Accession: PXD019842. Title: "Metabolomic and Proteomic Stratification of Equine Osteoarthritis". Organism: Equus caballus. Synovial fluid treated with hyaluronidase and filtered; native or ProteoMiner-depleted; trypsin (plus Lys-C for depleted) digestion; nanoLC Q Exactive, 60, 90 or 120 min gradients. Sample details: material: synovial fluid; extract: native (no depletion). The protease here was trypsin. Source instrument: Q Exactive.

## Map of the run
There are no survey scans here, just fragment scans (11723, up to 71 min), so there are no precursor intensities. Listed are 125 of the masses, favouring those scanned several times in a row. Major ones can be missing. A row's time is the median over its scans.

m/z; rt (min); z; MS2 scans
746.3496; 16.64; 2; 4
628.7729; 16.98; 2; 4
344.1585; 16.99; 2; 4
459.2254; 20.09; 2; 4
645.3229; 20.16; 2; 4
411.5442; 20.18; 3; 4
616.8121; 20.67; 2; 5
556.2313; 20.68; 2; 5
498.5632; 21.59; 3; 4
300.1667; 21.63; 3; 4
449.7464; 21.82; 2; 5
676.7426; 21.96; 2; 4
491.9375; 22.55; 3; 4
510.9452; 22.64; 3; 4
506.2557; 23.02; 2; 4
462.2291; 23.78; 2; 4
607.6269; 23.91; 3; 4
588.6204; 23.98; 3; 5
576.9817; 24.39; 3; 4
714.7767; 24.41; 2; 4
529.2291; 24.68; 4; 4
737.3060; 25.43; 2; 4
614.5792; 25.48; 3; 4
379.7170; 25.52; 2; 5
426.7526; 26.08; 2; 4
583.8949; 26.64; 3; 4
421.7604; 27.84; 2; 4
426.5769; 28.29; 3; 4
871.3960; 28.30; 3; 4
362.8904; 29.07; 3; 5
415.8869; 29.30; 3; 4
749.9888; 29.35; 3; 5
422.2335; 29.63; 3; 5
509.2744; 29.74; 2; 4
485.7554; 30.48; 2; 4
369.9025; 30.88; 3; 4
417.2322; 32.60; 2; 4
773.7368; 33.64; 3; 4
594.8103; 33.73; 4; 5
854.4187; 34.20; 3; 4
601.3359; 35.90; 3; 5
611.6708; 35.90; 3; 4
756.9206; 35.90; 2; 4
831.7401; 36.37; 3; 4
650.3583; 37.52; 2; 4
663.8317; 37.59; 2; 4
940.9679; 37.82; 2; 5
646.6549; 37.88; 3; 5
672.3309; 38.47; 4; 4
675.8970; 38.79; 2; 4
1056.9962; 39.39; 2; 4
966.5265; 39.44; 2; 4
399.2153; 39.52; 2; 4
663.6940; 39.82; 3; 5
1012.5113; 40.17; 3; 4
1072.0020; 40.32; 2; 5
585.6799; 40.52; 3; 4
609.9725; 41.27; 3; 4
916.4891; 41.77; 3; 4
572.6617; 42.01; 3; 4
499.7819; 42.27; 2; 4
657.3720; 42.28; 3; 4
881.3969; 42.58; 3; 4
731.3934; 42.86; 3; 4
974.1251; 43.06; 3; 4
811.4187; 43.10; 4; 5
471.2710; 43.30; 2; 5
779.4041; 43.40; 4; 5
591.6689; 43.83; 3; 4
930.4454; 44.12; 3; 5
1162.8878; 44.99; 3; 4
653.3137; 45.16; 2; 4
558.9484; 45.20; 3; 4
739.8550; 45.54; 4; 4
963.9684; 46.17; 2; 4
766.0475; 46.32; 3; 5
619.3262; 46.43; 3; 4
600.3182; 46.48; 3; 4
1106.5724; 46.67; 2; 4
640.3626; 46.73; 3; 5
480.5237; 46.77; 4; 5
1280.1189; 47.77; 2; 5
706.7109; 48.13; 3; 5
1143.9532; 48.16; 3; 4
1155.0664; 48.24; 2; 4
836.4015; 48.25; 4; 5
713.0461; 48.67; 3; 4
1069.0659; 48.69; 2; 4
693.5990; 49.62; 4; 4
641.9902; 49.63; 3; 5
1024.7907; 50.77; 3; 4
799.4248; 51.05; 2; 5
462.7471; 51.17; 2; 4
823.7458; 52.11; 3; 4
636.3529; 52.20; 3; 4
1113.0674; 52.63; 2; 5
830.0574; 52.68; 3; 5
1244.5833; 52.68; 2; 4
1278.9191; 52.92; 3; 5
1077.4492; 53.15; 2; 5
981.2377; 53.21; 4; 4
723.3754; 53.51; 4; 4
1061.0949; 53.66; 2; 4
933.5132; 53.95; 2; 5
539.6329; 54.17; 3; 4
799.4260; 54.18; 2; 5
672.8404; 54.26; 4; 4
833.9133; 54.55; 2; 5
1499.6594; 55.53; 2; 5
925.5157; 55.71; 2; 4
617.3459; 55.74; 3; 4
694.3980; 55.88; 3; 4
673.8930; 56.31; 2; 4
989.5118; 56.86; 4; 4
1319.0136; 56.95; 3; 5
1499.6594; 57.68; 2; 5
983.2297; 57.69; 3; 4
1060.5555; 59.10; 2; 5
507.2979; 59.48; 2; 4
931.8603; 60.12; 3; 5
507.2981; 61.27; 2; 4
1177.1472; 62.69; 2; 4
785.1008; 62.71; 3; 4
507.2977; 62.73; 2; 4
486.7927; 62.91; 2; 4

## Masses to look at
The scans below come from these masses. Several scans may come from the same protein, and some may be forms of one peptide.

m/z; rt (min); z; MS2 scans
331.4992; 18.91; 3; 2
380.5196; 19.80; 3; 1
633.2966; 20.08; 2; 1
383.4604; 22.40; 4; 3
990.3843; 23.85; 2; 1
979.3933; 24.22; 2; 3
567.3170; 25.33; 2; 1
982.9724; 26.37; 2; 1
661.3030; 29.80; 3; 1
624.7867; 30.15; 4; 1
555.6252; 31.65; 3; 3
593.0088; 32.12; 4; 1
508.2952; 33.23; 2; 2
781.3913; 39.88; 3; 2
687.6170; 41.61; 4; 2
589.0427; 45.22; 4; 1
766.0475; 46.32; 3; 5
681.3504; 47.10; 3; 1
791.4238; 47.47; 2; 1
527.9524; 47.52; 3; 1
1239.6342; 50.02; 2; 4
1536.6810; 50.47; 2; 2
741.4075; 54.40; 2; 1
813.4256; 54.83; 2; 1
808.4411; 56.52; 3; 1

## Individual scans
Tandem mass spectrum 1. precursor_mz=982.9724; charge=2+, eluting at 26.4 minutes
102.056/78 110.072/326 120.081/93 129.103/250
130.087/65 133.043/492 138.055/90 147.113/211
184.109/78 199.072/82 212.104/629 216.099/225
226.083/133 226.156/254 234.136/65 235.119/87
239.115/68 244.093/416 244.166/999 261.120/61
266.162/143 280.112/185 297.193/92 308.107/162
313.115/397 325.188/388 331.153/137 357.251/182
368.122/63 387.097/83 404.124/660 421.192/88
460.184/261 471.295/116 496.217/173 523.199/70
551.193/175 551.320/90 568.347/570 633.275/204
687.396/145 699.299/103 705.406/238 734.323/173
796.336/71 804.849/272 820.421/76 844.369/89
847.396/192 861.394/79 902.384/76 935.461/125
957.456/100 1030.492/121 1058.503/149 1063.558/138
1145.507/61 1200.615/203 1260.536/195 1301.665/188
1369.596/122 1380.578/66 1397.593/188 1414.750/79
Peptide call: NEC[Carbamidomethyl]FLTHKDDHPNLPK
Estimated confidence: very strong
From: Albumin (ALB, P35747)
Annotation: {"102.056": "imm E", "110.072": "imm H", "120.081": "imm F", "129.103": "y1-H2O", "130.087": "y1-NH3", "133.043": "imm C(cam)", "147.113": "y1", "184.109": "int PN-CO", "212.104": "int PN", "216.099": "a2", "226.083": "b2-H2O", "226.156": "y2-H2O", "235.119": "int HP", "239.115": "int TH", "244.093": "b2", "244.166": "y2", "266.162": "int HK", "280.112": "int C[Carbamidomethyl]F-CO", "308.107": "int C[Carbamidomethyl]F", "325.188": "int PNL", "357.251": "y3", "368.122": "int DDH", "387.097": "b3-NH3", "404.124": "b3", "421.192": "int C[Carbamidomethyl]FL", "471.295": "y4", "496.217": "int HKDD", "523.199": "a4", "551.193": "b4", "551.320": "y5-NH3", "568.347": "y5", "699.299": "b11^2", "705.406": "y6", "796.336": "b13-NH3^2", "804.849": "b13^2", "861.394": "b14^2", "902.384": "b7", "935.461": "y8", "1063.558": "y9", "1145.507": "b9", "1200.615": "y10", "1260.536": "b10", "1301.665": "y11", "1369.596": "a11", "1380.578": "b11-NH3", "1397.593": "b11", "1414.750": "y12"}

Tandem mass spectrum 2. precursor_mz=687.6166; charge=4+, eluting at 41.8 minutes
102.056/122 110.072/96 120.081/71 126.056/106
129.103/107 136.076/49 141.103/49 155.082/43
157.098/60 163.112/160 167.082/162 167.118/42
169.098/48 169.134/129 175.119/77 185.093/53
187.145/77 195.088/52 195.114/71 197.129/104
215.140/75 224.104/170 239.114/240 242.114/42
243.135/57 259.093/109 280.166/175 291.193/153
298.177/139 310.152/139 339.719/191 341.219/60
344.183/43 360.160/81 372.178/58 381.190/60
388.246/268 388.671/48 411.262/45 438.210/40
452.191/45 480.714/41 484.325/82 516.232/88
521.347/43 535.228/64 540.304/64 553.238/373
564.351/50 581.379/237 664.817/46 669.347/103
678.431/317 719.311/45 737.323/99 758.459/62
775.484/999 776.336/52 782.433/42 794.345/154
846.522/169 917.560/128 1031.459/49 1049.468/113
Peptide call: THAAGDPSGPSAPVTIEELAAPPPPVLR
Estimated confidence: very strong
From: Alpha-1-B glycoprotein (A1BG, F6VJR6)
Annotation: {"102.056": "imm E", "110.072": "imm H", "141.103": "int AP-CO", "155.082": "int GP", "157.098": "int PS-CO", "167.082": "int PS-H2O", "167.118": "int PP-CO", "169.098": "int AP", "169.134": "int PV-CO", "175.119": "y1", "185.093": "int PS", "187.145": "int TI-CO", "195.114": "int PP", "197.129": "int PV", "215.140": "int TI", "224.104": "int PSG-H2O", "239.114": "b2", "242.114": "int PSG", "243.135": "int IE", "259.093": "int EE", "280.166": "int PVT-H2O", "291.193": "y5^2", "298.177": "int PVT", "310.152": "b3", "339.719": "y6^2", "344.183": "int TIE", "360.160": "b8-H2O^2", "372.178": "int IEE", "381.190": "b4", "388.246": "y7^2", "388.671": "b9-H2O^2", "411.262": "int PVTI", "438.210": "b5", "480.714": "b11-H2O^2", "484.325": "y4", "516.232": "b12-H2O^2", "535.228": "b6-H2O", "540.304": "int PVTIE", "553.238": "b6", "564.351": "y5-NH3", "581.379": "y5", "664.817": "b15-H2O^2", "669.347": "int PVTIEE", "678.431": "y6", "719.311": "b8-H2O", "737.323": "b8", "758.459": "y7-NH3", "775.484": "y7", "776.336": "b9-H2O", "794.345": "b9", "846.522": "y8", "917.560": "y9", "1031.459": "b12-H2O", "1049.468": "b12"}

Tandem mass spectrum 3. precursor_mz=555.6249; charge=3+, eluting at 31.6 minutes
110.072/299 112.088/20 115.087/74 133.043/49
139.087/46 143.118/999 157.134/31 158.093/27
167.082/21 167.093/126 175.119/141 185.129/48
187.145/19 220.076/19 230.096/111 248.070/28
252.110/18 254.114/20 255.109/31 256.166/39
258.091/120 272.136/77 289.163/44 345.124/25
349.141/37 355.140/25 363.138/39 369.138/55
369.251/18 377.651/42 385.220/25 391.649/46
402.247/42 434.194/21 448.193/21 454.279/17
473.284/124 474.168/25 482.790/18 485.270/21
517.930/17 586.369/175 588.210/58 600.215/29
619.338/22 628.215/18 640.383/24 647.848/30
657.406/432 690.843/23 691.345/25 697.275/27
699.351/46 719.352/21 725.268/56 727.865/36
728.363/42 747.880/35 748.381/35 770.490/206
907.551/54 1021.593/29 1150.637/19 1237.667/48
Peptide call: unassigned

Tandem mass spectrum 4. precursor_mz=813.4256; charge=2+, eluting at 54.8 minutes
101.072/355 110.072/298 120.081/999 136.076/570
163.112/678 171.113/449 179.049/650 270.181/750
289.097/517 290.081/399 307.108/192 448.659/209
Peptide call: GLVLVAFSQYLQQC[Carbamidomethyl]
Estimated confidence: strong
From: Albumin (ALB, P35747)
Annotation: {"101.072": "imm Q", "120.081": "imm F", "136.076": "imm Y", "171.113": "b2", "179.049": "y1", "270.181": "b3", "289.097": "y2-H2O", "290.081": "y2-NH3", "307.108": "y2"}

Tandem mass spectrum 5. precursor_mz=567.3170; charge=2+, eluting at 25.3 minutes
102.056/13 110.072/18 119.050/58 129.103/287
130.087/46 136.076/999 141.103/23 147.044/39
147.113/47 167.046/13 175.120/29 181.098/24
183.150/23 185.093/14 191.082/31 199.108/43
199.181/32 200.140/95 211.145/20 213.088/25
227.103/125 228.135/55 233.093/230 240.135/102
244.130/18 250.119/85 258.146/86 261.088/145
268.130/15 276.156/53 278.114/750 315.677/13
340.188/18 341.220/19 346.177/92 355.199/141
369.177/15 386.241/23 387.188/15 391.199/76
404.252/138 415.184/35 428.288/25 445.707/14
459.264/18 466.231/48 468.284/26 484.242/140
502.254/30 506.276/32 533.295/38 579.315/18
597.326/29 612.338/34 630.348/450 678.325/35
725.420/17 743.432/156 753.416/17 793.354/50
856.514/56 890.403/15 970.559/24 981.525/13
Peptide call: YNILPEKEK
Estimated confidence: very strong
From: Alpha-2-macroglobulin (A2M, F6RI47)
Annotation: {"102.056": "imm E", "129.103": "y1-H2O", "130.087": "y1-NH3", "136.076": "imm Y", "147.113": "y1", "183.150": "int LP-CO", "199.108": "int PE-CO", "200.140": "int NI-CO", "211.145": "int LP", "227.103": "int PE", "228.135": "int NI", "250.119": "a2", "258.146": "y2-H2O", "261.088": "b2-NH3", "276.156": "y2", "278.114": "b2", "315.677": "y5^2", "340.188": "int LPE", "341.220": "int NIL", "355.199": "int PEK", "369.177": "int EKE-H2O", "386.241": "y3-H2O", "387.188": "int EKE", "391.199": "b3", "404.252": "y3", "468.284": "int LPEK", "484.242": "int PEKE", "533.295": "y4", "612.338": "y5-H2O", "630.348": "y5", "725.420": "y6-H2O", "743.432": "y6", "856.514": "y7", "970.559": "y8"}

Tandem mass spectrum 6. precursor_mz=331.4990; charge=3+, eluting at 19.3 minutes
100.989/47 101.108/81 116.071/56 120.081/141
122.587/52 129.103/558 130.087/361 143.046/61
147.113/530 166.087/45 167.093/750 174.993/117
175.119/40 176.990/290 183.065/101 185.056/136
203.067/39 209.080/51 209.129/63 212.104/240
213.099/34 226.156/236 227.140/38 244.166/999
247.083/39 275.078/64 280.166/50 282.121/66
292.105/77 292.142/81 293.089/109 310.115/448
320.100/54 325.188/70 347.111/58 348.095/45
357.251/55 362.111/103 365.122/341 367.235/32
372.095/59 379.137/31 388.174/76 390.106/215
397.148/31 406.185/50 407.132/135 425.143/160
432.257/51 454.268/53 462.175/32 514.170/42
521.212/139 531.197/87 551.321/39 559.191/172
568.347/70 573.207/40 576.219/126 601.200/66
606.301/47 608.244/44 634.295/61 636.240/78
Peptide call: [Carbamidomethyl]-DDHPNLPK
Estimated confidence: very weak
Other contenders: DDH[Carbamidomethyl]PNLPK (very weak); DD[Carbamidomethyl]HPNLPK (very weak); D[Carbamidomethyl]DHPNLPK (very weak)
From: Albumin (ALB, P35747), if the peptide is right
Annotation (first sequence): {"101.108": "imm K", "122.587": "y2^2", "129.103": "y1-H2O", "130.087": "y1-NH3", "147.113": "y1", "226.156": "y2-H2O", "227.140": "y2-NH3", "244.166": "y2", "325.188": "int PNL", "357.251": "y3", "397.148": "a3", "407.132": "b3-H2O", "425.143": "b3", "454.268": "y4-NH3", "551.321": "y5-NH3", "568.347": "y5", "608.244": "a5", "636.240": "b5"}

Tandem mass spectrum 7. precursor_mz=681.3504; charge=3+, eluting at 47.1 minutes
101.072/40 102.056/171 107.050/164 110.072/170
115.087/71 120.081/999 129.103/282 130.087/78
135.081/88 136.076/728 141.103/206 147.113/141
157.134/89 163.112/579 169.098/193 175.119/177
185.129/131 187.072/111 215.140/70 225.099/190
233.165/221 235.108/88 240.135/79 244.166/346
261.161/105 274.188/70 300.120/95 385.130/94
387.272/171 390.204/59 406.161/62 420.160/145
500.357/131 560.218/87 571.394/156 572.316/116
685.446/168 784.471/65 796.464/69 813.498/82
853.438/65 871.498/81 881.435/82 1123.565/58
Peptide call: LFEEVGEYDFQNALIVR
Estimated confidence: very strong
From: Albumin (ALB, P35747)
Annotation: {"101.072": "imm Q", "102.056": "imm E", "120.081": "imm F", "136.076": "imm Y", "157.134": "int AL-CO", "175.119": "y1", "185.129": "int AL", "187.072": "int GE", "233.165": "a2", "261.161": "b2", "274.188": "y2", "387.272": "y3", "390.204": "b3", "406.161": "int FEE", "500.357": "y4", "571.394": "y5", "796.464": "y7-NH3", "813.498": "y7"}

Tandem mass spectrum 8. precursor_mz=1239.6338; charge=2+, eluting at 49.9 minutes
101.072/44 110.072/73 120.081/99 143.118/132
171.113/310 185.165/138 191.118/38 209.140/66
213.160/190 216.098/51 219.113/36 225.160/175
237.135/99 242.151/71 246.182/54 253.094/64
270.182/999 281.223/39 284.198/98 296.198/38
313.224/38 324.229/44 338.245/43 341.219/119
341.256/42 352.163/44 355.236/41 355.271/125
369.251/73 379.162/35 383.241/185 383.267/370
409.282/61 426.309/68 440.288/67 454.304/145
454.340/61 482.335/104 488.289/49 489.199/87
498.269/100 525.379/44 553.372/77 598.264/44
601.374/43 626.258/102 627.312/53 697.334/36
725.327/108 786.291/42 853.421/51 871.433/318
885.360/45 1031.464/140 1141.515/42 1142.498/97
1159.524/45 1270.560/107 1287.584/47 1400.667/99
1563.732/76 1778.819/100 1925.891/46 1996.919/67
Against scan 4, this peptide measures about 852.42 Da heavier. Recurring here: that scan's b2 and b3. Moved by the same mass: scan 4's y1 to 1031.464 (y8 here), y2 to 1159.524 (y9 here).
Peptide call: GLVLVAFSQYLQQC[Carbamidomethyl]PFEDHVK
Estimated confidence: very strong
From: Albumin (ALB, P35747)
Annotation: {"101.072": "imm Q", "110.072": "imm H", "120.081": "imm F", "143.118": "a2", "171.113": "b2", "185.165": "int LV-CO", "191.118": "int AF-CO", "209.140": "int HV-CO", "213.160": "int LV", "216.098": "int SQ", "219.113": "int AF", "237.135": "int HV", "242.151": "int LQ", "246.182": "y2", "253.094": "int DH", "270.182": "b3", "284.198": "int LVA", "352.163": "int DHV", "355.271": "a4", "379.162": "int SQY", "383.241": "y3", "383.267": "b4", "454.340": "a5", "482.335": "b5", "489.199": "int PFED", "498.269": "y4", "525.379": "a6", "553.372": "b6", "626.258": "int PFEDH", "627.312": "y5", "725.327": "int PFEDHV", "853.421": "y7-H2O", "871.433": "y7", "1031.464": "y8", "1141.515": "y9-H2O", "1142.498": "y9-NH3", "1159.524": "y9", "1270.560": "y10-NH3", "1287.584": "y10", "1400.667": "y11", "1563.732": "y12", "1778.819": "y14", "1925.891": "y15", "1996.919": "y16"}

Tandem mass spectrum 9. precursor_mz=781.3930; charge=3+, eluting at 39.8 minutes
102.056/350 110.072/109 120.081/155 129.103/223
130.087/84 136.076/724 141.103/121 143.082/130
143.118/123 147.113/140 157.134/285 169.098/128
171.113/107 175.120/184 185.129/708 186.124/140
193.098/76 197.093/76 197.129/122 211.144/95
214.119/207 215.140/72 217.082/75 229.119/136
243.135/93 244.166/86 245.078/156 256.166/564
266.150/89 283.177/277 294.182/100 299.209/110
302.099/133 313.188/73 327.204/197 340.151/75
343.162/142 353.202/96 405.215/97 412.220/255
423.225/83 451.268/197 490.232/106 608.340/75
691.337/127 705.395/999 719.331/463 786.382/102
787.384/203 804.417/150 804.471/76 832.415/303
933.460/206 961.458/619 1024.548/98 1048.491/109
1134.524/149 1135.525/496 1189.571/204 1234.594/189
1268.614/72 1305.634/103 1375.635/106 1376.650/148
Peptide call: RPC[Carbamidomethyl]FSALELDEGYVPK[Carbamidomethyl]EFK
Estimated confidence: moderate
From: Albumin (ALB, P35747), if the peptide is right
Annotation: {"102.056": "imm E", "120.081": "imm F", "129.103": "y1-H2O", "130.087": "y1-NH3", "136.076": "imm Y", "147.113": "y1", "294.182": "y2", "302.099": "int DEG", "353.202": "y5^2", "405.215": "y3-H2O", "412.220": "int PK[Carbamidomethyl]E", "423.225": "y3", "608.340": "y4", "691.337": "a6", "705.395": "y5", "719.331": "b6", "804.417": "a7", "804.471": "y6", "832.415": "b7", "933.460": "a8", "961.458": "b8", "1024.548": "y8", "1189.571": "b10", "1268.614": "y10", "1375.635": "b12", "1376.650": "b12 iso1"}

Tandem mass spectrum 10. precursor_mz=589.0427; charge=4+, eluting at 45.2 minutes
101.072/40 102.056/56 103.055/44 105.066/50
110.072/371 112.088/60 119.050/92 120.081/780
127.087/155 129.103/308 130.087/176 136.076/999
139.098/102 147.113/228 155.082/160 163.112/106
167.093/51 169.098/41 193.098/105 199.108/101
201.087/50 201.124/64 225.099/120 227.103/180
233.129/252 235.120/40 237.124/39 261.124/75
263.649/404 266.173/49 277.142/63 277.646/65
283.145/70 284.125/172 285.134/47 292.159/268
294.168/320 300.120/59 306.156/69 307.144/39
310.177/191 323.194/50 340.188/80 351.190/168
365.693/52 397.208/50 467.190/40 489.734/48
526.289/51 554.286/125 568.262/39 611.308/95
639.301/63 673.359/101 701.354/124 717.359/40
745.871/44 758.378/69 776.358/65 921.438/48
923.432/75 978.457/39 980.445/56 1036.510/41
Peptide call: none found

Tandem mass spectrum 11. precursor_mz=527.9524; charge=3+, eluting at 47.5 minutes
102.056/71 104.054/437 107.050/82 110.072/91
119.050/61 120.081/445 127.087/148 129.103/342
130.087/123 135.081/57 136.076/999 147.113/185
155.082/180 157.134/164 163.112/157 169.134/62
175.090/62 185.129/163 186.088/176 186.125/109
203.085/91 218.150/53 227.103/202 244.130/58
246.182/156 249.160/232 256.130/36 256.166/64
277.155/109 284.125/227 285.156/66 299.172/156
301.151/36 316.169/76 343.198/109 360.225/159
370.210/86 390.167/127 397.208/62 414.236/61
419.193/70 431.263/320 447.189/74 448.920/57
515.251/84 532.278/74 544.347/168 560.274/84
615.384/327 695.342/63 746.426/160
Peptide call: YLGPEYLMAIANVK
Estimated confidence: very strong
From: Transferrin (TF, F6PKE1)
Annotation: {"102.056": "imm E", "104.054": "imm M", "127.087": "int GP-CO", "129.103": "y1-H2O", "130.087": "y1-NH3", "136.076": "imm Y", "147.113": "y1", "155.082": "int GP", "157.134": "int AI-CO", "175.090": "int MA-CO", "185.129": "int AI", "186.088": "int AN", "203.085": "int MA", "227.103": "int PE", "246.182": "y2", "249.160": "a2", "256.166": "int AIA", "277.155": "b2", "284.125": "int GPE", "285.156": "int ANV", "299.172": "int IAN", "316.169": "b3-H2O", "343.198": "y3-NH3", "360.225": "y3", "370.210": "int AIAN", "390.167": "int PEY", "397.208": "int LGPE", "414.236": "y4-NH3", "431.263": "y4", "447.189": "int GPEY", "532.278": "a5", "544.347": "y5", "560.274": "b5", "615.384": "y6", "746.426": "y7"}

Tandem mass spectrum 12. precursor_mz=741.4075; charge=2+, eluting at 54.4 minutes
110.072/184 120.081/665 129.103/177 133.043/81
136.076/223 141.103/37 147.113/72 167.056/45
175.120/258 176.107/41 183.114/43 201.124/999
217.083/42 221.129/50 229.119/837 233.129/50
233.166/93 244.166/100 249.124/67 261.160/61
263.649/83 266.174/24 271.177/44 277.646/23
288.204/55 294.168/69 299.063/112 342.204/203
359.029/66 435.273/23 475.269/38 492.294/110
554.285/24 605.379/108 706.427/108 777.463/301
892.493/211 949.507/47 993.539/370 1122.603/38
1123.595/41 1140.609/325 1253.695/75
Peptide call: DLLFTDATLGFLR
Estimated confidence: very strong
From: Transferrin (TF, F6PKE1)
Annotation: {"120.081": "imm F", "175.120": "y1", "201.124": "a2", "217.083": "int TD", "221.129": "int FT-CO", "229.119": "b2", "233.166": "int LF-CO", "249.124": "int FT", "261.160": "int LF", "271.177": "y2-NH3", "288.204": "y2", "342.204": "b3", "435.273": "y3", "475.269": "y4-NH3", "492.294": "y4", "605.379": "y5", "706.427": "y6", "777.463": "y7", "892.493": "y8", "993.539": "y9", "1122.603": "y10-H2O", "1140.609": "y10", "1253.695": "y11"}

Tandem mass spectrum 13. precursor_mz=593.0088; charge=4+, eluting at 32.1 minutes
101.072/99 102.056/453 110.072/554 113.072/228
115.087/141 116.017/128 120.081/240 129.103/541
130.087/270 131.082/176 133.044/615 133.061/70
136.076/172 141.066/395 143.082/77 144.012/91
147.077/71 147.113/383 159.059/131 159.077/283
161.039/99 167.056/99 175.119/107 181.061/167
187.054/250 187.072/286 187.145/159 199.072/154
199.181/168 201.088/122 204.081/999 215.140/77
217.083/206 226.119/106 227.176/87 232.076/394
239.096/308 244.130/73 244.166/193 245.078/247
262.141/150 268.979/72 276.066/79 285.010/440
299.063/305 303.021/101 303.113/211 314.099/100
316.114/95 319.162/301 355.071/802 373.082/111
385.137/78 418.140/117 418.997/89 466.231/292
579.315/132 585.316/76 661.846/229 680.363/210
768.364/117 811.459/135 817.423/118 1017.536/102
Peptide call: C[Carbamidomethyl]AADESAEN[Deamidated]C[Carbamidomethyl]DKSLHTLFGDK
Estimated confidence: strong
From: Albumin (ALB, P35747)
Annotation: {"102.056": "imm E", "110.072": "imm H", "120.081": "imm F", "129.103": "y1-H2O", "130.087": "y1-NH3", "133.044": "a1", "147.113": "y1", "204.081": "a2", "232.076": "b2", "244.130": "y2-H2O", "262.141": "y2", "303.113": "b3", "316.114": "int ADE", "319.162": "y3", "418.140": "b4", "466.231": "y4", "579.315": "y5", "680.363": "y6", "768.364": "y13^2", "817.423": "y7", "1017.536": "y9"}

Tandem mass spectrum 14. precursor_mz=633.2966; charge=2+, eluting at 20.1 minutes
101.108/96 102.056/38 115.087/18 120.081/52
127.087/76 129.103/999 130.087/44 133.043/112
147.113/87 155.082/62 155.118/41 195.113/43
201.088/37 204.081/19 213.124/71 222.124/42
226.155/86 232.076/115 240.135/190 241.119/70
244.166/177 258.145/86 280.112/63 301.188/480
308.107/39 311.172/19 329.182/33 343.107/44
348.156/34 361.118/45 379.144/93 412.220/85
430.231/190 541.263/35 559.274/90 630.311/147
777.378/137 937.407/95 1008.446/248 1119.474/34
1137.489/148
Peptide call: KEAC[Carbamidomethyl]FAEEGPK
Estimated confidence: very strong
From: Albumin (ALB, P35747)
Annotation: {"101.108": "a1", "102.056": "imm E", "120.081": "imm F", "127.087": "int GP-CO", "129.103": "y1-H2O", "130.087": "y1-NH3", "133.043": "imm C(cam)", "147.113": "y1", "155.082": "int GP", "201.088": "int EA", "204.081": "int AC[Carbamidomethyl]-CO", "226.155": "y2-H2O", "232.076": "int AC[Carbamidomethyl]", "240.135": "b2-H2O", "241.119": "b2-NH3", "244.166": "y2", "258.145": "b2", "280.112": "int C[Carbamidomethyl]F-CO", "301.188": "y3", "308.107": "int C[Carbamidomethyl]F", "311.172": "b3-H2O", "329.182": "b3", "343.107": "int EAC[Carbamidomethyl]-H2O", "348.156": "int FAE", "361.118": "int EAC[Carbamidomethyl]", "379.144": "int AC[Carbamidomethyl]F", "412.220": "y4-H2O", "430.231": "y4", "541.263": "y5-H2O", "559.274": "y5", "630.311": "y6", "777.378": "y7", "937.407": "y8", "1008.446": "y9", "1119.474": "b10", "1137.489": "y10"}

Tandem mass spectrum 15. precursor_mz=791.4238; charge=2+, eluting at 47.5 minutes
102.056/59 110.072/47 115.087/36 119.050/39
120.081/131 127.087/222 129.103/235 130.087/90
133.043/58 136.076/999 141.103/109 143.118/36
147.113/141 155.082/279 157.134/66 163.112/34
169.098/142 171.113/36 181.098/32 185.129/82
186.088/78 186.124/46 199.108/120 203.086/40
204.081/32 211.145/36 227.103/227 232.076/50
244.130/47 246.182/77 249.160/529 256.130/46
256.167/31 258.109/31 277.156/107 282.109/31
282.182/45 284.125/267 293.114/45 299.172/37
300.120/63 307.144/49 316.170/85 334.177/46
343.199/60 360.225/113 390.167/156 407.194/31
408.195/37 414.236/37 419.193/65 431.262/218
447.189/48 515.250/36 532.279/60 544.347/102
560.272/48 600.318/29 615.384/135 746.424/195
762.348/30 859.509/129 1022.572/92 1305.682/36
The same neutral mass as scan 11, in a different charge state and at about the same time. Shared peaks include that scan's b5, y1, y2, y3, y4, y5, y6 and y7.
Peptide call: YLGPEYLMAIANVK
Estimated confidence: very strong
From: Transferrin (TF, F6PKE1)
Annotation: {"102.056": "imm E", "127.087": "int GP-CO", "129.103": "y1-H2O", "130.087": "y1-NH3", "136.076": "imm Y", "143.118": "int LG-CO", "147.113": "y1", "155.082": "int GP", "157.134": "int AI-CO", "171.113": "int LG", "185.129": "int AI", "186.088": "int AN", "199.108": "int PE-CO", "203.086": "int MA", "227.103": "int PE", "246.182": "y2", "249.160": "a2", "256.167": "int AIA", "277.156": "b2", "284.125": "int GPE", "293.114": "int EY", "299.172": "int IAN", "316.170": "b3-H2O", "334.177": "b3", "343.199": "y3-NH3", "360.225": "y3", "390.167": "int PEY", "408.195": "int YLM", "414.236": "y4-NH3", "431.262": "y4", "447.189": "int GPEY", "532.279": "a5", "544.347": "y5", "560.272": "b5", "615.384": "y6", "746.424": "y7", "859.509": "y8", "1022.572": "y9", "1305.682": "y12"}

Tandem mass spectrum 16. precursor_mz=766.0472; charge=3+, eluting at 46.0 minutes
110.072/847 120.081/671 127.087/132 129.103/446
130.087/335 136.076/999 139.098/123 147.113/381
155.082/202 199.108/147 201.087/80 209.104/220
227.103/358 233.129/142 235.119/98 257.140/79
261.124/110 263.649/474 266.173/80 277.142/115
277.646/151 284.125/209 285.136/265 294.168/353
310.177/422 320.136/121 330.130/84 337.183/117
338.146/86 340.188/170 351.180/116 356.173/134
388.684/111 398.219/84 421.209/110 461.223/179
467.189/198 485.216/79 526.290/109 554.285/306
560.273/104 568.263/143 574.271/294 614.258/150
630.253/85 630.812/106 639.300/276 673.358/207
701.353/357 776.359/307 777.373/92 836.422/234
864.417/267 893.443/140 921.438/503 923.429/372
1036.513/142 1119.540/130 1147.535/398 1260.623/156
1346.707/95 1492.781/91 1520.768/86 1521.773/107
Peptide call: RHPYFYGPELLFHAEEYK
Estimated confidence: very strong
From: Albumin (ALB, P35747)
Annotation: {"110.072": "imm H", "120.081": "imm F", "127.087": "int GP-CO", "129.103": "y1-H2O", "130.087": "y1-NH3", "136.076": "imm Y", "147.113": "y1", "155.082": "int GP", "199.108": "int PE-CO", "201.087": "int AE", "209.104": "int HA", "227.103": "int PE", "233.129": "int PY-CO", "235.119": "int HP", "257.140": "int FH-CO", "261.124": "int PY", "266.173": "a2", "277.142": "b2-NH3", "277.646": "b4^2", "284.125": "int GPE", "285.136": "int FH", "294.168": "b2", "310.177": "y2", "320.136": "int HAE-H2O", "330.130": "int AEE", "338.146": "int HAE", "340.188": "int PEL", "351.180": "b5^2", "356.173": "int FHA", "388.684": "y6^2", "398.219": "int LFH", "421.209": "y3-H2O", "461.223": "b7^2", "467.189": "int HAEE", "485.216": "int FHAE", "526.290": "a4", "554.285": "b4", "568.263": "y4", "574.271": "b9^2", "630.812": "b10^2", "639.300": "y5", "673.358": "a5", "701.353": "b5", "776.359": "y6", "836.422": "a6", "864.417": "b6", "893.443": "a7", "921.438": "b7", "923.429": "y7", "1036.513": "y8", "1119.540": "a9", "1147.535": "b9", "1260.623": "b10", "1492.781": "a12", "1520.768": "b12", "1521.773": "b12 iso1"}

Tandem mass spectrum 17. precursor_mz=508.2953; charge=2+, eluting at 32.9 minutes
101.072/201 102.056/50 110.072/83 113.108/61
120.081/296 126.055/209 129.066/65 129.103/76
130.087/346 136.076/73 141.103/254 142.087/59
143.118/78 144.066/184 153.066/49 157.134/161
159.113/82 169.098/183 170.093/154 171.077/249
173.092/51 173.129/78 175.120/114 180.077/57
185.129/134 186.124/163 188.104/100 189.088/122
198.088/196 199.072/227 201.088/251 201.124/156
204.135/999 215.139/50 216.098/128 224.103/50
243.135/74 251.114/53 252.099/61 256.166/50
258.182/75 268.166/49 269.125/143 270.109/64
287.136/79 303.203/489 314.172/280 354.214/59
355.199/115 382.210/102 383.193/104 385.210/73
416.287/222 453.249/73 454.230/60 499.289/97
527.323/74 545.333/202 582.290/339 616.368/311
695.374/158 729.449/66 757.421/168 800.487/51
Peptide call: none found

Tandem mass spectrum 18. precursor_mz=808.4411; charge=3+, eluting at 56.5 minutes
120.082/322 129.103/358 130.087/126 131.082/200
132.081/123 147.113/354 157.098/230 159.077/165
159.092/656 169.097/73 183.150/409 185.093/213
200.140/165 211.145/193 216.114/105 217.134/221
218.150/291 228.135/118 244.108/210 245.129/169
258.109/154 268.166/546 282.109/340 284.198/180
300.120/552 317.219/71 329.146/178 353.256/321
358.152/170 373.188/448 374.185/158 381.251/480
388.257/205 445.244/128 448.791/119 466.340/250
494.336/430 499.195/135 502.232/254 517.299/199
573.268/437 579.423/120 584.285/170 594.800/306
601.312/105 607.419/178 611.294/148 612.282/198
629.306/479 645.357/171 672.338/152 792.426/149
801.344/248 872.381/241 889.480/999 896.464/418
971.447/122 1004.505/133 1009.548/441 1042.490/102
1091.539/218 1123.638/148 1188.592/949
Peptide call: SAGWNIPIGLLLPSDPFQEAVAK
Estimated confidence: very strong
From: Transferrin (TF, F6PKE1)
Annotation: {"120.082": "imm F", "129.103": "y1-H2O", "130.087": "y1-NH3", "131.082": "a2", "147.113": "y1", "157.098": "int PS-CO", "159.077": "b2", "159.092": "imm W", "183.150": "int IP-CO", "185.093": "int PS", "200.140": "y2-H2O", "211.145": "int IP", "216.114": "int GW-CO", "217.134": "int PF-CO", "218.150": "y2", "228.135": "int NI", "244.108": "int GW", "245.129": "int PF", "258.109": "int QE", "268.166": "int PIG", "282.109": "int PSD-H2O", "284.198": "int IGL", "300.120": "int PSD", "317.219": "y3", "329.146": "int QEA", "358.152": "int GWN", "373.188": "int PFQ", "381.251": "int IPIG", "388.257": "y4", "445.244": "y8^2", "494.336": "int PIGLL", "499.195": "b5-NH3", "502.232": "int PFQE", "517.299": "y5", "573.268": "int PFQEA", "594.800": "y11^2", "601.312": "a6", "607.419": "int PIGLLL", "611.294": "b6-H2O", "612.282": "b6-NH3", "629.306": "b6", "645.357": "y6", "672.338": "int PFQEAV", "792.426": "y7", "889.480": "y8", "896.464": "b9", "1004.505": "y9", "1009.548": "b10", "1091.539": "y10", "1188.592": "y11"}

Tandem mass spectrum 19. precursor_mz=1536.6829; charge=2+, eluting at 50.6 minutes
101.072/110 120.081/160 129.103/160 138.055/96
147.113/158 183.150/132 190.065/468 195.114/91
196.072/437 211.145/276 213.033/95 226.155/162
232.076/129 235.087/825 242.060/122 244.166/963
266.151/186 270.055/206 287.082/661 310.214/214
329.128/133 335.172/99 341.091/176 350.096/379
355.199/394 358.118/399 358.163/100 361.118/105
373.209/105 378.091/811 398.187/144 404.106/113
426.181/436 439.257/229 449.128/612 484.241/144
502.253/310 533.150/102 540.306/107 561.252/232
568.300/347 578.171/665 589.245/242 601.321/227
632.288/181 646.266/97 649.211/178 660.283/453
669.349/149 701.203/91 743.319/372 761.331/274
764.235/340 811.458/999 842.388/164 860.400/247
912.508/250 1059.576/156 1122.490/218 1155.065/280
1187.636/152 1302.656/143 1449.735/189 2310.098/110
Peptide call: [Carbamidomethyl]-C[Carbamidomethyl]C[Carbamidomethyl]AEADPPAC[Carbamidomethyl]YATVFDQFTPLVEEPK
Estimated confidence: strong
From: a variant or close relative of Albumin (ALB, P35747)
Annotation: {"101.072": "imm Q", "120.081": "imm F", "129.103": "y1-H2O", "147.113": "y1", "183.150": "int PL-CO", "190.065": "a1", "195.114": "int PP", "211.145": "int PL", "226.155": "y2-H2O", "232.076": "int C[Carbamidomethyl]A", "244.166": "y2", "266.151": "int PPA", "310.214": "int PLV", "329.128": "int PAC[Carbamidomethyl]", "350.096": "a2", "355.199": "y3-H2O", "358.163": "int VEE", "361.118": "int C[Carbamidomethyl]AE", "373.209": "y3", "378.091": "b2", "426.181": "int PPAC[Carbamidomethyl]", "439.257": "int PLVE", "449.128": "b3", "484.241": "y4-H2O", "502.253": "y4", "568.300": "int PLVEE", "578.171": "b4", "589.245": "int PPAC[Carbamidomethyl]Y", "601.321": "y5", "649.211": "b5", "660.283": "int PPAC[Carbamidomethyl]YA", "764.235": "b6", "811.458": "y7", "912.508": "y8", "1059.576": "y9", "1155.065": "y20^2", "1187.636": "y10", "1302.656": "y11", "1449.735": "y12"}

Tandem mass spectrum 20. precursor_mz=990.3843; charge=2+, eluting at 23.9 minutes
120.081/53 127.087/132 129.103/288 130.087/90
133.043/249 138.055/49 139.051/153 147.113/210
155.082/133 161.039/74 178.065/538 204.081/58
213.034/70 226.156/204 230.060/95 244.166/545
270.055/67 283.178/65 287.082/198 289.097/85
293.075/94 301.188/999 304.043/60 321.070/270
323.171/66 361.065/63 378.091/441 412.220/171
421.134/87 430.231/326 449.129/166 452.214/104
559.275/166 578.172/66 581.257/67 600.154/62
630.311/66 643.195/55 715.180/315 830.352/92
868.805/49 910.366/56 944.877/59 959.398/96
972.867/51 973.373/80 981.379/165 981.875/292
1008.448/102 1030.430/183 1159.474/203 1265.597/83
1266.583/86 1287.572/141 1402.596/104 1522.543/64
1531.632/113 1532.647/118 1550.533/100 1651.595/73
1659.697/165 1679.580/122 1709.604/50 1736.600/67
Against scan 14, this peptide measures about 714.18 Da heavier. Recurring here: that scan's y1, y2, y3, y4, y5, y6 and y9.
Peptide call: C[Carbamidomethyl]C[Carbamidomethyl]GAEDKEAC[Carbamidomethyl]FAEEGPK and a sodium ion in place of a proton (+21.982 Da), position not fixed by the fragments
Estimated confidence: strong
From: a variant or close relative of Albumin (ALB, P35747)
Annotation: {"120.081": "imm F", "127.087": "int GP-CO", "129.103": "y1-H2O", "130.087": "y1-NH3", "133.043": "a1", "147.113": "y1", "155.082": "int GP", "226.156": "y2-H2O", "244.166": "y2", "283.178": "y3-H2O", "289.097": "int C[Carbamidomethyl]GA", "293.075": "a2", "301.188": "y3", "321.070": "b2", "378.091": "b3", "412.220": "y4-H2O", "421.134": "a4", "430.231": "y4", "449.129": "b4", "559.275": "y5", "578.172": "b5", "630.311": "y6", "715.180": "b6", "830.352": "y15^2", "868.805": "b15^2", "910.366": "y16^2", "981.379": "parent-H2O^2", "981.875": "parent-NH3^2", "1008.448": "y9", "1265.597": "y11", "1402.596": "y12", "1522.543": "a13", "1531.632": "y13", "1532.647": "y13 iso1", "1550.533": "b13", "1651.595": "a14", "1659.697": "y15", "1679.580": "b14", "1736.600": "b15"}

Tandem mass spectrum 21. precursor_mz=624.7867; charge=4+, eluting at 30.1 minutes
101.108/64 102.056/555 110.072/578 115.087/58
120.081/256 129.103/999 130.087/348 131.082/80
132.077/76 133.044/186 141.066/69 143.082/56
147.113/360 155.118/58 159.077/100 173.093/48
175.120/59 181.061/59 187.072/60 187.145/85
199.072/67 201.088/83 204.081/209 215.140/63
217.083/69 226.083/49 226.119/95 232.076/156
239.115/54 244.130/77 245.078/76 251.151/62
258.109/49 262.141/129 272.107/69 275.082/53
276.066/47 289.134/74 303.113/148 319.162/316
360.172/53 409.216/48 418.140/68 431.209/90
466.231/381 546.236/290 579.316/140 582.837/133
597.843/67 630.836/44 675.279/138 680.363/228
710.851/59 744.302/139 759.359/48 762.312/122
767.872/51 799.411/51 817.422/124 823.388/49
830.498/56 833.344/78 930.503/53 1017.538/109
Against scan 13, this peptide measures about 127.11 Da heavier. Recurring here: scan 13's y1, y2, y3, y4, y5, y6, y7 and y9.
Peptide call: KC[Carbamidomethyl]AADESAENC[Carbamidomethyl]DKSLHTLFGDK
Estimated confidence: very strong
From: Albumin (ALB, P35747)
Annotation: {"101.108": "a1", "102.056": "imm E", "110.072": "imm H", "115.087": "int AA-CO", "120.081": "imm F", "129.103": "y1-H2O", "130.087": "y1-NH3", "131.082": "int SA-CO", "133.044": "imm C(cam)", "141.066": "int SA-H2O", "143.082": "int AA", "147.113": "y1", "159.077": "int SA", "173.093": "int AE-CO", "187.072": "int AD", "187.145": "int TL-CO", "199.072": "int ES-H2O", "201.088": "int AE", "204.081": "int C[Carbamidomethyl]A-CO", "215.140": "int TL", "217.083": "int ES", "232.076": "int C[Carbamidomethyl]A", "239.115": "int HT", "244.130": "y2-H2O", "245.078": "int DE", "251.151": "int LH", "258.109": "int AAD", "262.141": "y2", "272.107": "b2-NH3", "275.082": "int NC[Carbamidomethyl]", "276.066": "int C[Carbamidomethyl]D", "289.134": "b2", "303.113": "int C[Carbamidomethyl]AA", "319.162": "y3", "360.172": "b3", "409.216": "y7^2", "418.140": "int C[Carbamidomethyl]AAD", "431.209": "b4", "466.231": "y4", "546.236": "b5", "579.316": "y5", "630.836": "y11^2", "675.279": "b6", "680.363": "y6", "710.851": "y12^2", "744.302": "b7-H2O", "759.359": "y13-NH3^2", "762.312": "b7", "767.872": "y13^2", "799.411": "y7-H2O", "817.422": "y7", "823.388": "y14-H2O^2", "833.344": "b8", "930.503": "y8", "1017.538": "y9"}

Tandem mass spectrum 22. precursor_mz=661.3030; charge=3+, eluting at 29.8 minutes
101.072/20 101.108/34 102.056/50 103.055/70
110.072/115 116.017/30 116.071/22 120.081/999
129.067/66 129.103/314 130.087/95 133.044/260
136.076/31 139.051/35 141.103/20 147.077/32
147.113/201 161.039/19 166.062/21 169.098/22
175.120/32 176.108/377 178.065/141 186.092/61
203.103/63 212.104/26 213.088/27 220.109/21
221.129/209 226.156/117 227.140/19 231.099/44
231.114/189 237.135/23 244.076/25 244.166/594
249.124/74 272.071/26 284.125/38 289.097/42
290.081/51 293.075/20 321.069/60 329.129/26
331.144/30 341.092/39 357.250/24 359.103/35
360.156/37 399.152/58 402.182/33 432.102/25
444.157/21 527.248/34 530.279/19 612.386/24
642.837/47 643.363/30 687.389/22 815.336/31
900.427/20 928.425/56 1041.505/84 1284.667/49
Peptide call: FTEC[Carbamidomethyl]C[Carbamidomethyl]PADDKAGC[Carbamidomethyl]LIPK
Estimated confidence: strong
From: a variant or close relative of Albumin (ALB, P35747)
Annotation: {"101.072": "int AG-CO", "101.108": "imm K", "102.056": "imm E", "120.081": "imm F", "129.067": "int AG", "129.103": "y1-H2O", "130.087": "y1-NH3", "133.044": "imm C(cam)", "141.103": "int PA-CO", "147.113": "y1", "169.098": "int PA", "203.103": "int TE-CO", "213.088": "int TE-H2O", "221.129": "a2", "226.156": "y2-H2O", "227.140": "y2-NH3", "231.099": "int TE", "231.114": "b2-H2O", "244.166": "y2", "249.124": "b2", "272.071": "int EC[Carbamidomethyl]-H2O", "284.125": "int PAD", "289.097": "int AGC[Carbamidomethyl]", "290.081": "int EC[Carbamidomethyl]", "293.075": "int C[Carbamidomethyl]C[Carbamidomethyl]-CO", "321.069": "int C[Carbamidomethyl]C[Carbamidomethyl]", "329.129": "int C[Carbamidomethyl]PA", "331.144": "int GC[Carbamidomethyl]L", "357.250": "y3", "360.156": "b3-H2O", "399.152": "int PADD", "402.182": "int AGC[Carbamidomethyl]L", "444.157": "int C[Carbamidomethyl]PAD", "527.248": "int PADDK", "642.837": "y12^2", "687.389": "y6", "1284.667": "y12"}

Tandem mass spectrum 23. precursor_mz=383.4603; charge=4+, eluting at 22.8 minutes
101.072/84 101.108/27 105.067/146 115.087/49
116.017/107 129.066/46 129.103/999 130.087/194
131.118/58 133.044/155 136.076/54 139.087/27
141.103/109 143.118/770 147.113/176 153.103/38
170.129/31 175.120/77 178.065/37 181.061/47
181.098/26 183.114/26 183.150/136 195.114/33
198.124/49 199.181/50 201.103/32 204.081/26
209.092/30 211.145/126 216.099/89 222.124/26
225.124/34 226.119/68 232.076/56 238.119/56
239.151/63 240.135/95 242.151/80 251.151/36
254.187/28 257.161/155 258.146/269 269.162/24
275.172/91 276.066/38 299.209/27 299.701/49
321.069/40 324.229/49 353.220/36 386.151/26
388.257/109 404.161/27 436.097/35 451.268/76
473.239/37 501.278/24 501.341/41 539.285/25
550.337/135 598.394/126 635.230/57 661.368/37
Peptide call: [Carbamidomethyl]-LKAC[Carbamidomethyl]C[Carbamidomethyl]DKPLLQK
Estimated confidence: moderate
Other contenders: LK[Carbamidomethyl]AC[Carbamidomethyl]C[Carbamidomethyl]DKPLLQK (very weak)
From: Albumin (ALB, P35747), if the peptide is right
Annotation (first sequence): {"101.072": "imm Q", "101.108": "imm K", "129.103": "y1-H2O", "130.087": "y1-NH3", "133.044": "imm C(cam)", "141.103": "b2-H2O^2", "143.118": "a1", "147.113": "y1", "257.161": "y2-H2O", "258.146": "y2-NH3", "275.172": "y2", "299.209": "b2", "299.701": "y5^2", "324.229": "int PLL", "353.220": "b3-NH3", "388.257": "y3", "404.161": "int C[Carbamidomethyl]DK", "436.097": "int C[Carbamidomethyl]C[Carbamidomethyl]D", "501.278": "y8^2", "501.341": "y4", "598.394": "y5"}

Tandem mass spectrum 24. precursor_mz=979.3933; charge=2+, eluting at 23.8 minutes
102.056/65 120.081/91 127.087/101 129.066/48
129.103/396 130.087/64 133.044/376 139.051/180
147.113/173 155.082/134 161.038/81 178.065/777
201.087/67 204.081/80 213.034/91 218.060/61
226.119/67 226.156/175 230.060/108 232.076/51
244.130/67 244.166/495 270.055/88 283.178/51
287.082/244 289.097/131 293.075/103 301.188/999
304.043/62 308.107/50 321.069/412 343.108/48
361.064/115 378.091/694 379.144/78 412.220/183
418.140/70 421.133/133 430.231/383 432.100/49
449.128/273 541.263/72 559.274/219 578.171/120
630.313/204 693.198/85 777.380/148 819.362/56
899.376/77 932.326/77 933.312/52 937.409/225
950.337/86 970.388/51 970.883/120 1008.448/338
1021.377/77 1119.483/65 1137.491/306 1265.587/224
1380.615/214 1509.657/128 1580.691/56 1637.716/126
Against scan 20, the neutral mass is about 21.98 Da lighter. The peaks in common include scan 20's y1, y2, y3, y4, y5, y6, y9 and y11. Shifted by that mass, divided by the ion's charge: scan 20's b6 to 693.198, y12 to 1380.615, y13 to 1509.657, y15 to 1637.716, y15^2 to 819.362.
Peptide call: C[Carbamidomethyl]C[Carbamidomethyl]GAEDKEAC[Carbamidomethyl]FAEEGPK
Estimated confidence: very strong
From: a variant or close relative of Albumin (ALB, P35747)
Annotation: {"102.056": "imm E", "120.081": "imm F", "127.087": "int GP-CO", "129.066": "int GA", "129.103": "y1-H2O", "130.087": "y1-NH3", "133.044": "a1", "147.113": "y1", "155.082": "int GP", "201.087": "int AE", "204.081": "int AC[Carbamidomethyl]-CO", "218.060": "int C[Carbamidomethyl]G", "226.156": "y2-H2O", "232.076": "int AC[Carbamidomethyl]", "244.130": "int DK", "244.166": "y2", "283.178": "y3-H2O", "289.097": "int C[Carbamidomethyl]GA", "293.075": "a2", "301.188": "y3", "308.107": "int C[Carbamidomethyl]F", "321.069": "b2", "378.091": "b3", "379.144": "int AC[Carbamidomethyl]F", "412.220": "y4-H2O", "418.140": "int C[Carbamidomethyl]GAE", "421.133": "a4", "430.231": "y4", "449.128": "b4", "541.263": "y5-H2O", "559.274": "y5", "578.171": "b5", "630.313": "y6", "693.198": "b6", "777.380": "y7", "819.362": "y15^2", "899.376": "y16^2", "932.326": "b8-H2O", "933.312": "b8-NH3", "937.409": "y8", "950.337": "b8", "970.388": "parent-H2O^2", "970.883": "parent-NH3^2", "1008.448": "y9", "1021.377": "b9", "1119.483": "y10-H2O", "1137.491": "y10", "1265.587": "y11", "1380.615": "y12", "1509.657": "y13", "1580.691": "y14", "1637.716": "y15"}

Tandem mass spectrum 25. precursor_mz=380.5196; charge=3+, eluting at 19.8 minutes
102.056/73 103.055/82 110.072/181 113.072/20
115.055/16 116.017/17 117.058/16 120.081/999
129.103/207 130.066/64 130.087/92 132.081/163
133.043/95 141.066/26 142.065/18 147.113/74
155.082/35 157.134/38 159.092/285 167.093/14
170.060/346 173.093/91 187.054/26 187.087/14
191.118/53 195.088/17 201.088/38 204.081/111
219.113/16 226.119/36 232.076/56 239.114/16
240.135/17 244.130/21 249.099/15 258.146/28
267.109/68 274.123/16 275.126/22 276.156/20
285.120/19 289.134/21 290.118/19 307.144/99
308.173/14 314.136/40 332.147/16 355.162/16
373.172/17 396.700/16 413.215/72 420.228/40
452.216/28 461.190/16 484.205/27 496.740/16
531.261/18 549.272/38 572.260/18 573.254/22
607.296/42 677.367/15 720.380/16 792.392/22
Peptide call: FAEDKEIC[Carbamidomethyl]K
Estimated confidence: very strong
From: Albumin (ALB, P35747)
Annotation: {"102.056": "imm E", "120.081": "imm F", "129.103": "y1-H2O", "130.087": "y1-NH3", "133.043": "imm C(cam)", "147.113": "y1", "191.118": "a2", "219.113": "b2", "289.134": "y2-H2O", "290.118": "y2-NH3", "307.144": "y2", "355.162": "int EDK-H2O", "373.172": "int EDK", "396.700": "y6^2", "420.228": "y3", "452.216": "y7-H2O^2", "496.740": "y8^2", "531.261": "y4-H2O", "549.272": "y4", "677.367": "y5", "792.392": "y6"}

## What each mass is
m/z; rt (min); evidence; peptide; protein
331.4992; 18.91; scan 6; [Carbamidomethyl]-DDHPNLPK (only a guess); ALB, if the peptide is right
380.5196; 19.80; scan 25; FAEDKEIC[Carbamidomethyl]K; ALB
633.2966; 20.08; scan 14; KEAC[Carbamidomethyl]FAEEGPK; ALB
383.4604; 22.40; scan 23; [Carbamidomethyl]-LKAC[Carbamidomethyl]C[Carbamidomethyl]DKPLLQK (uncertain); ALB, if the peptide is right
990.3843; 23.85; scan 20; C[Carbamidomethyl]C[Carbamidomethyl]GAEDKEAC[Carbamidomethyl]FAEEGPK + a sodium ion in place of a proton (+21.982 Da) (site open); a variant or close relative of ALB
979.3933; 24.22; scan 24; C[Carbamidomethyl]C[Carbamidomethyl]GAEDKEAC[Carbamidomethyl]FAEEGPK; a variant or close relative of ALB
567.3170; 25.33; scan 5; YNILPEKEK; A2M
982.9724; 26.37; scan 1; NEC[Carbamidomethyl]FLTHKDDHPNLPK; ALB
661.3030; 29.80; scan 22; FTEC[Carbamidomethyl]C[Carbamidomethyl]PADDKAGC[Carbamidomethyl]LIPK; a variant or close relative of ALB
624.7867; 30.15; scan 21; KC[Carbamidomethyl]AADESAENC[Carbamidomethyl]DKSLHTLFGDK; ALB
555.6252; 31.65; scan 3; unknown; -
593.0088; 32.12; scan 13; C[Carbamidomethyl]AADESAEN[Deamidated]C[Carbamidomethyl]DKSLHTLFGDK; ALB
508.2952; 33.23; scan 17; unknown; -
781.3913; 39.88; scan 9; RPC[Carbamidomethyl]FSALELDEGYVPK[Carbamidomethyl]EFK (uncertain); ALB, if the peptide is right
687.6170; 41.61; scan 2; THAAGDPSGPSAPVTIEELAAPPPPVLR; A1BG
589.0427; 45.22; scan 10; unknown; -
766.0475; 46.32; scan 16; RHPYFYGPELLFHAEEYK; ALB
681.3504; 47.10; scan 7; LFEEVGEYDFQNALIVR; ALB
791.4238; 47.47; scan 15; YLGPEYLMAIANVK; Transferrin (F6PKE1)
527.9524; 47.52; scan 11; YLGPEYLMAIANVK; Transferrin (F6PKE1)
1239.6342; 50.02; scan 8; GLVLVAFSQYLQQC[Carbamidomethyl]PFEDHVK; ALB
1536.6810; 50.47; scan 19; [Carbamidomethyl]-C[Carbamidomethyl]C[Carbamidomethyl]AEADPPAC[Carbamidomethyl]YATVFDQFTPLVEEPK; a variant or close relative of ALB
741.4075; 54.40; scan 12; DLLFTDATLGFLR; Transferrin (F6PKE1)
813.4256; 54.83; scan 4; GLVLVAFSQYLQQC[Carbamidomethyl]; ALB
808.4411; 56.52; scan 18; SAGWNIPIGLLLPSDPFQEAVAK; Transferrin (F6PKE1)

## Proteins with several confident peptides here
- Scans 1, 4, 7, 8, 13, 14, 16, 19, 20, 21, 22, 24 and 25: 12 peptides of Albumin (ALB, P35747) or of its close relatives. Scans 6, 9 and 23 may belong here too.
- Scans 11, 12, 15 and 18: 3 peptides of Transferrin (TF, F6PKE1). These scans cover residues 100-122, 267-279 and 627-640 of its 656 residues.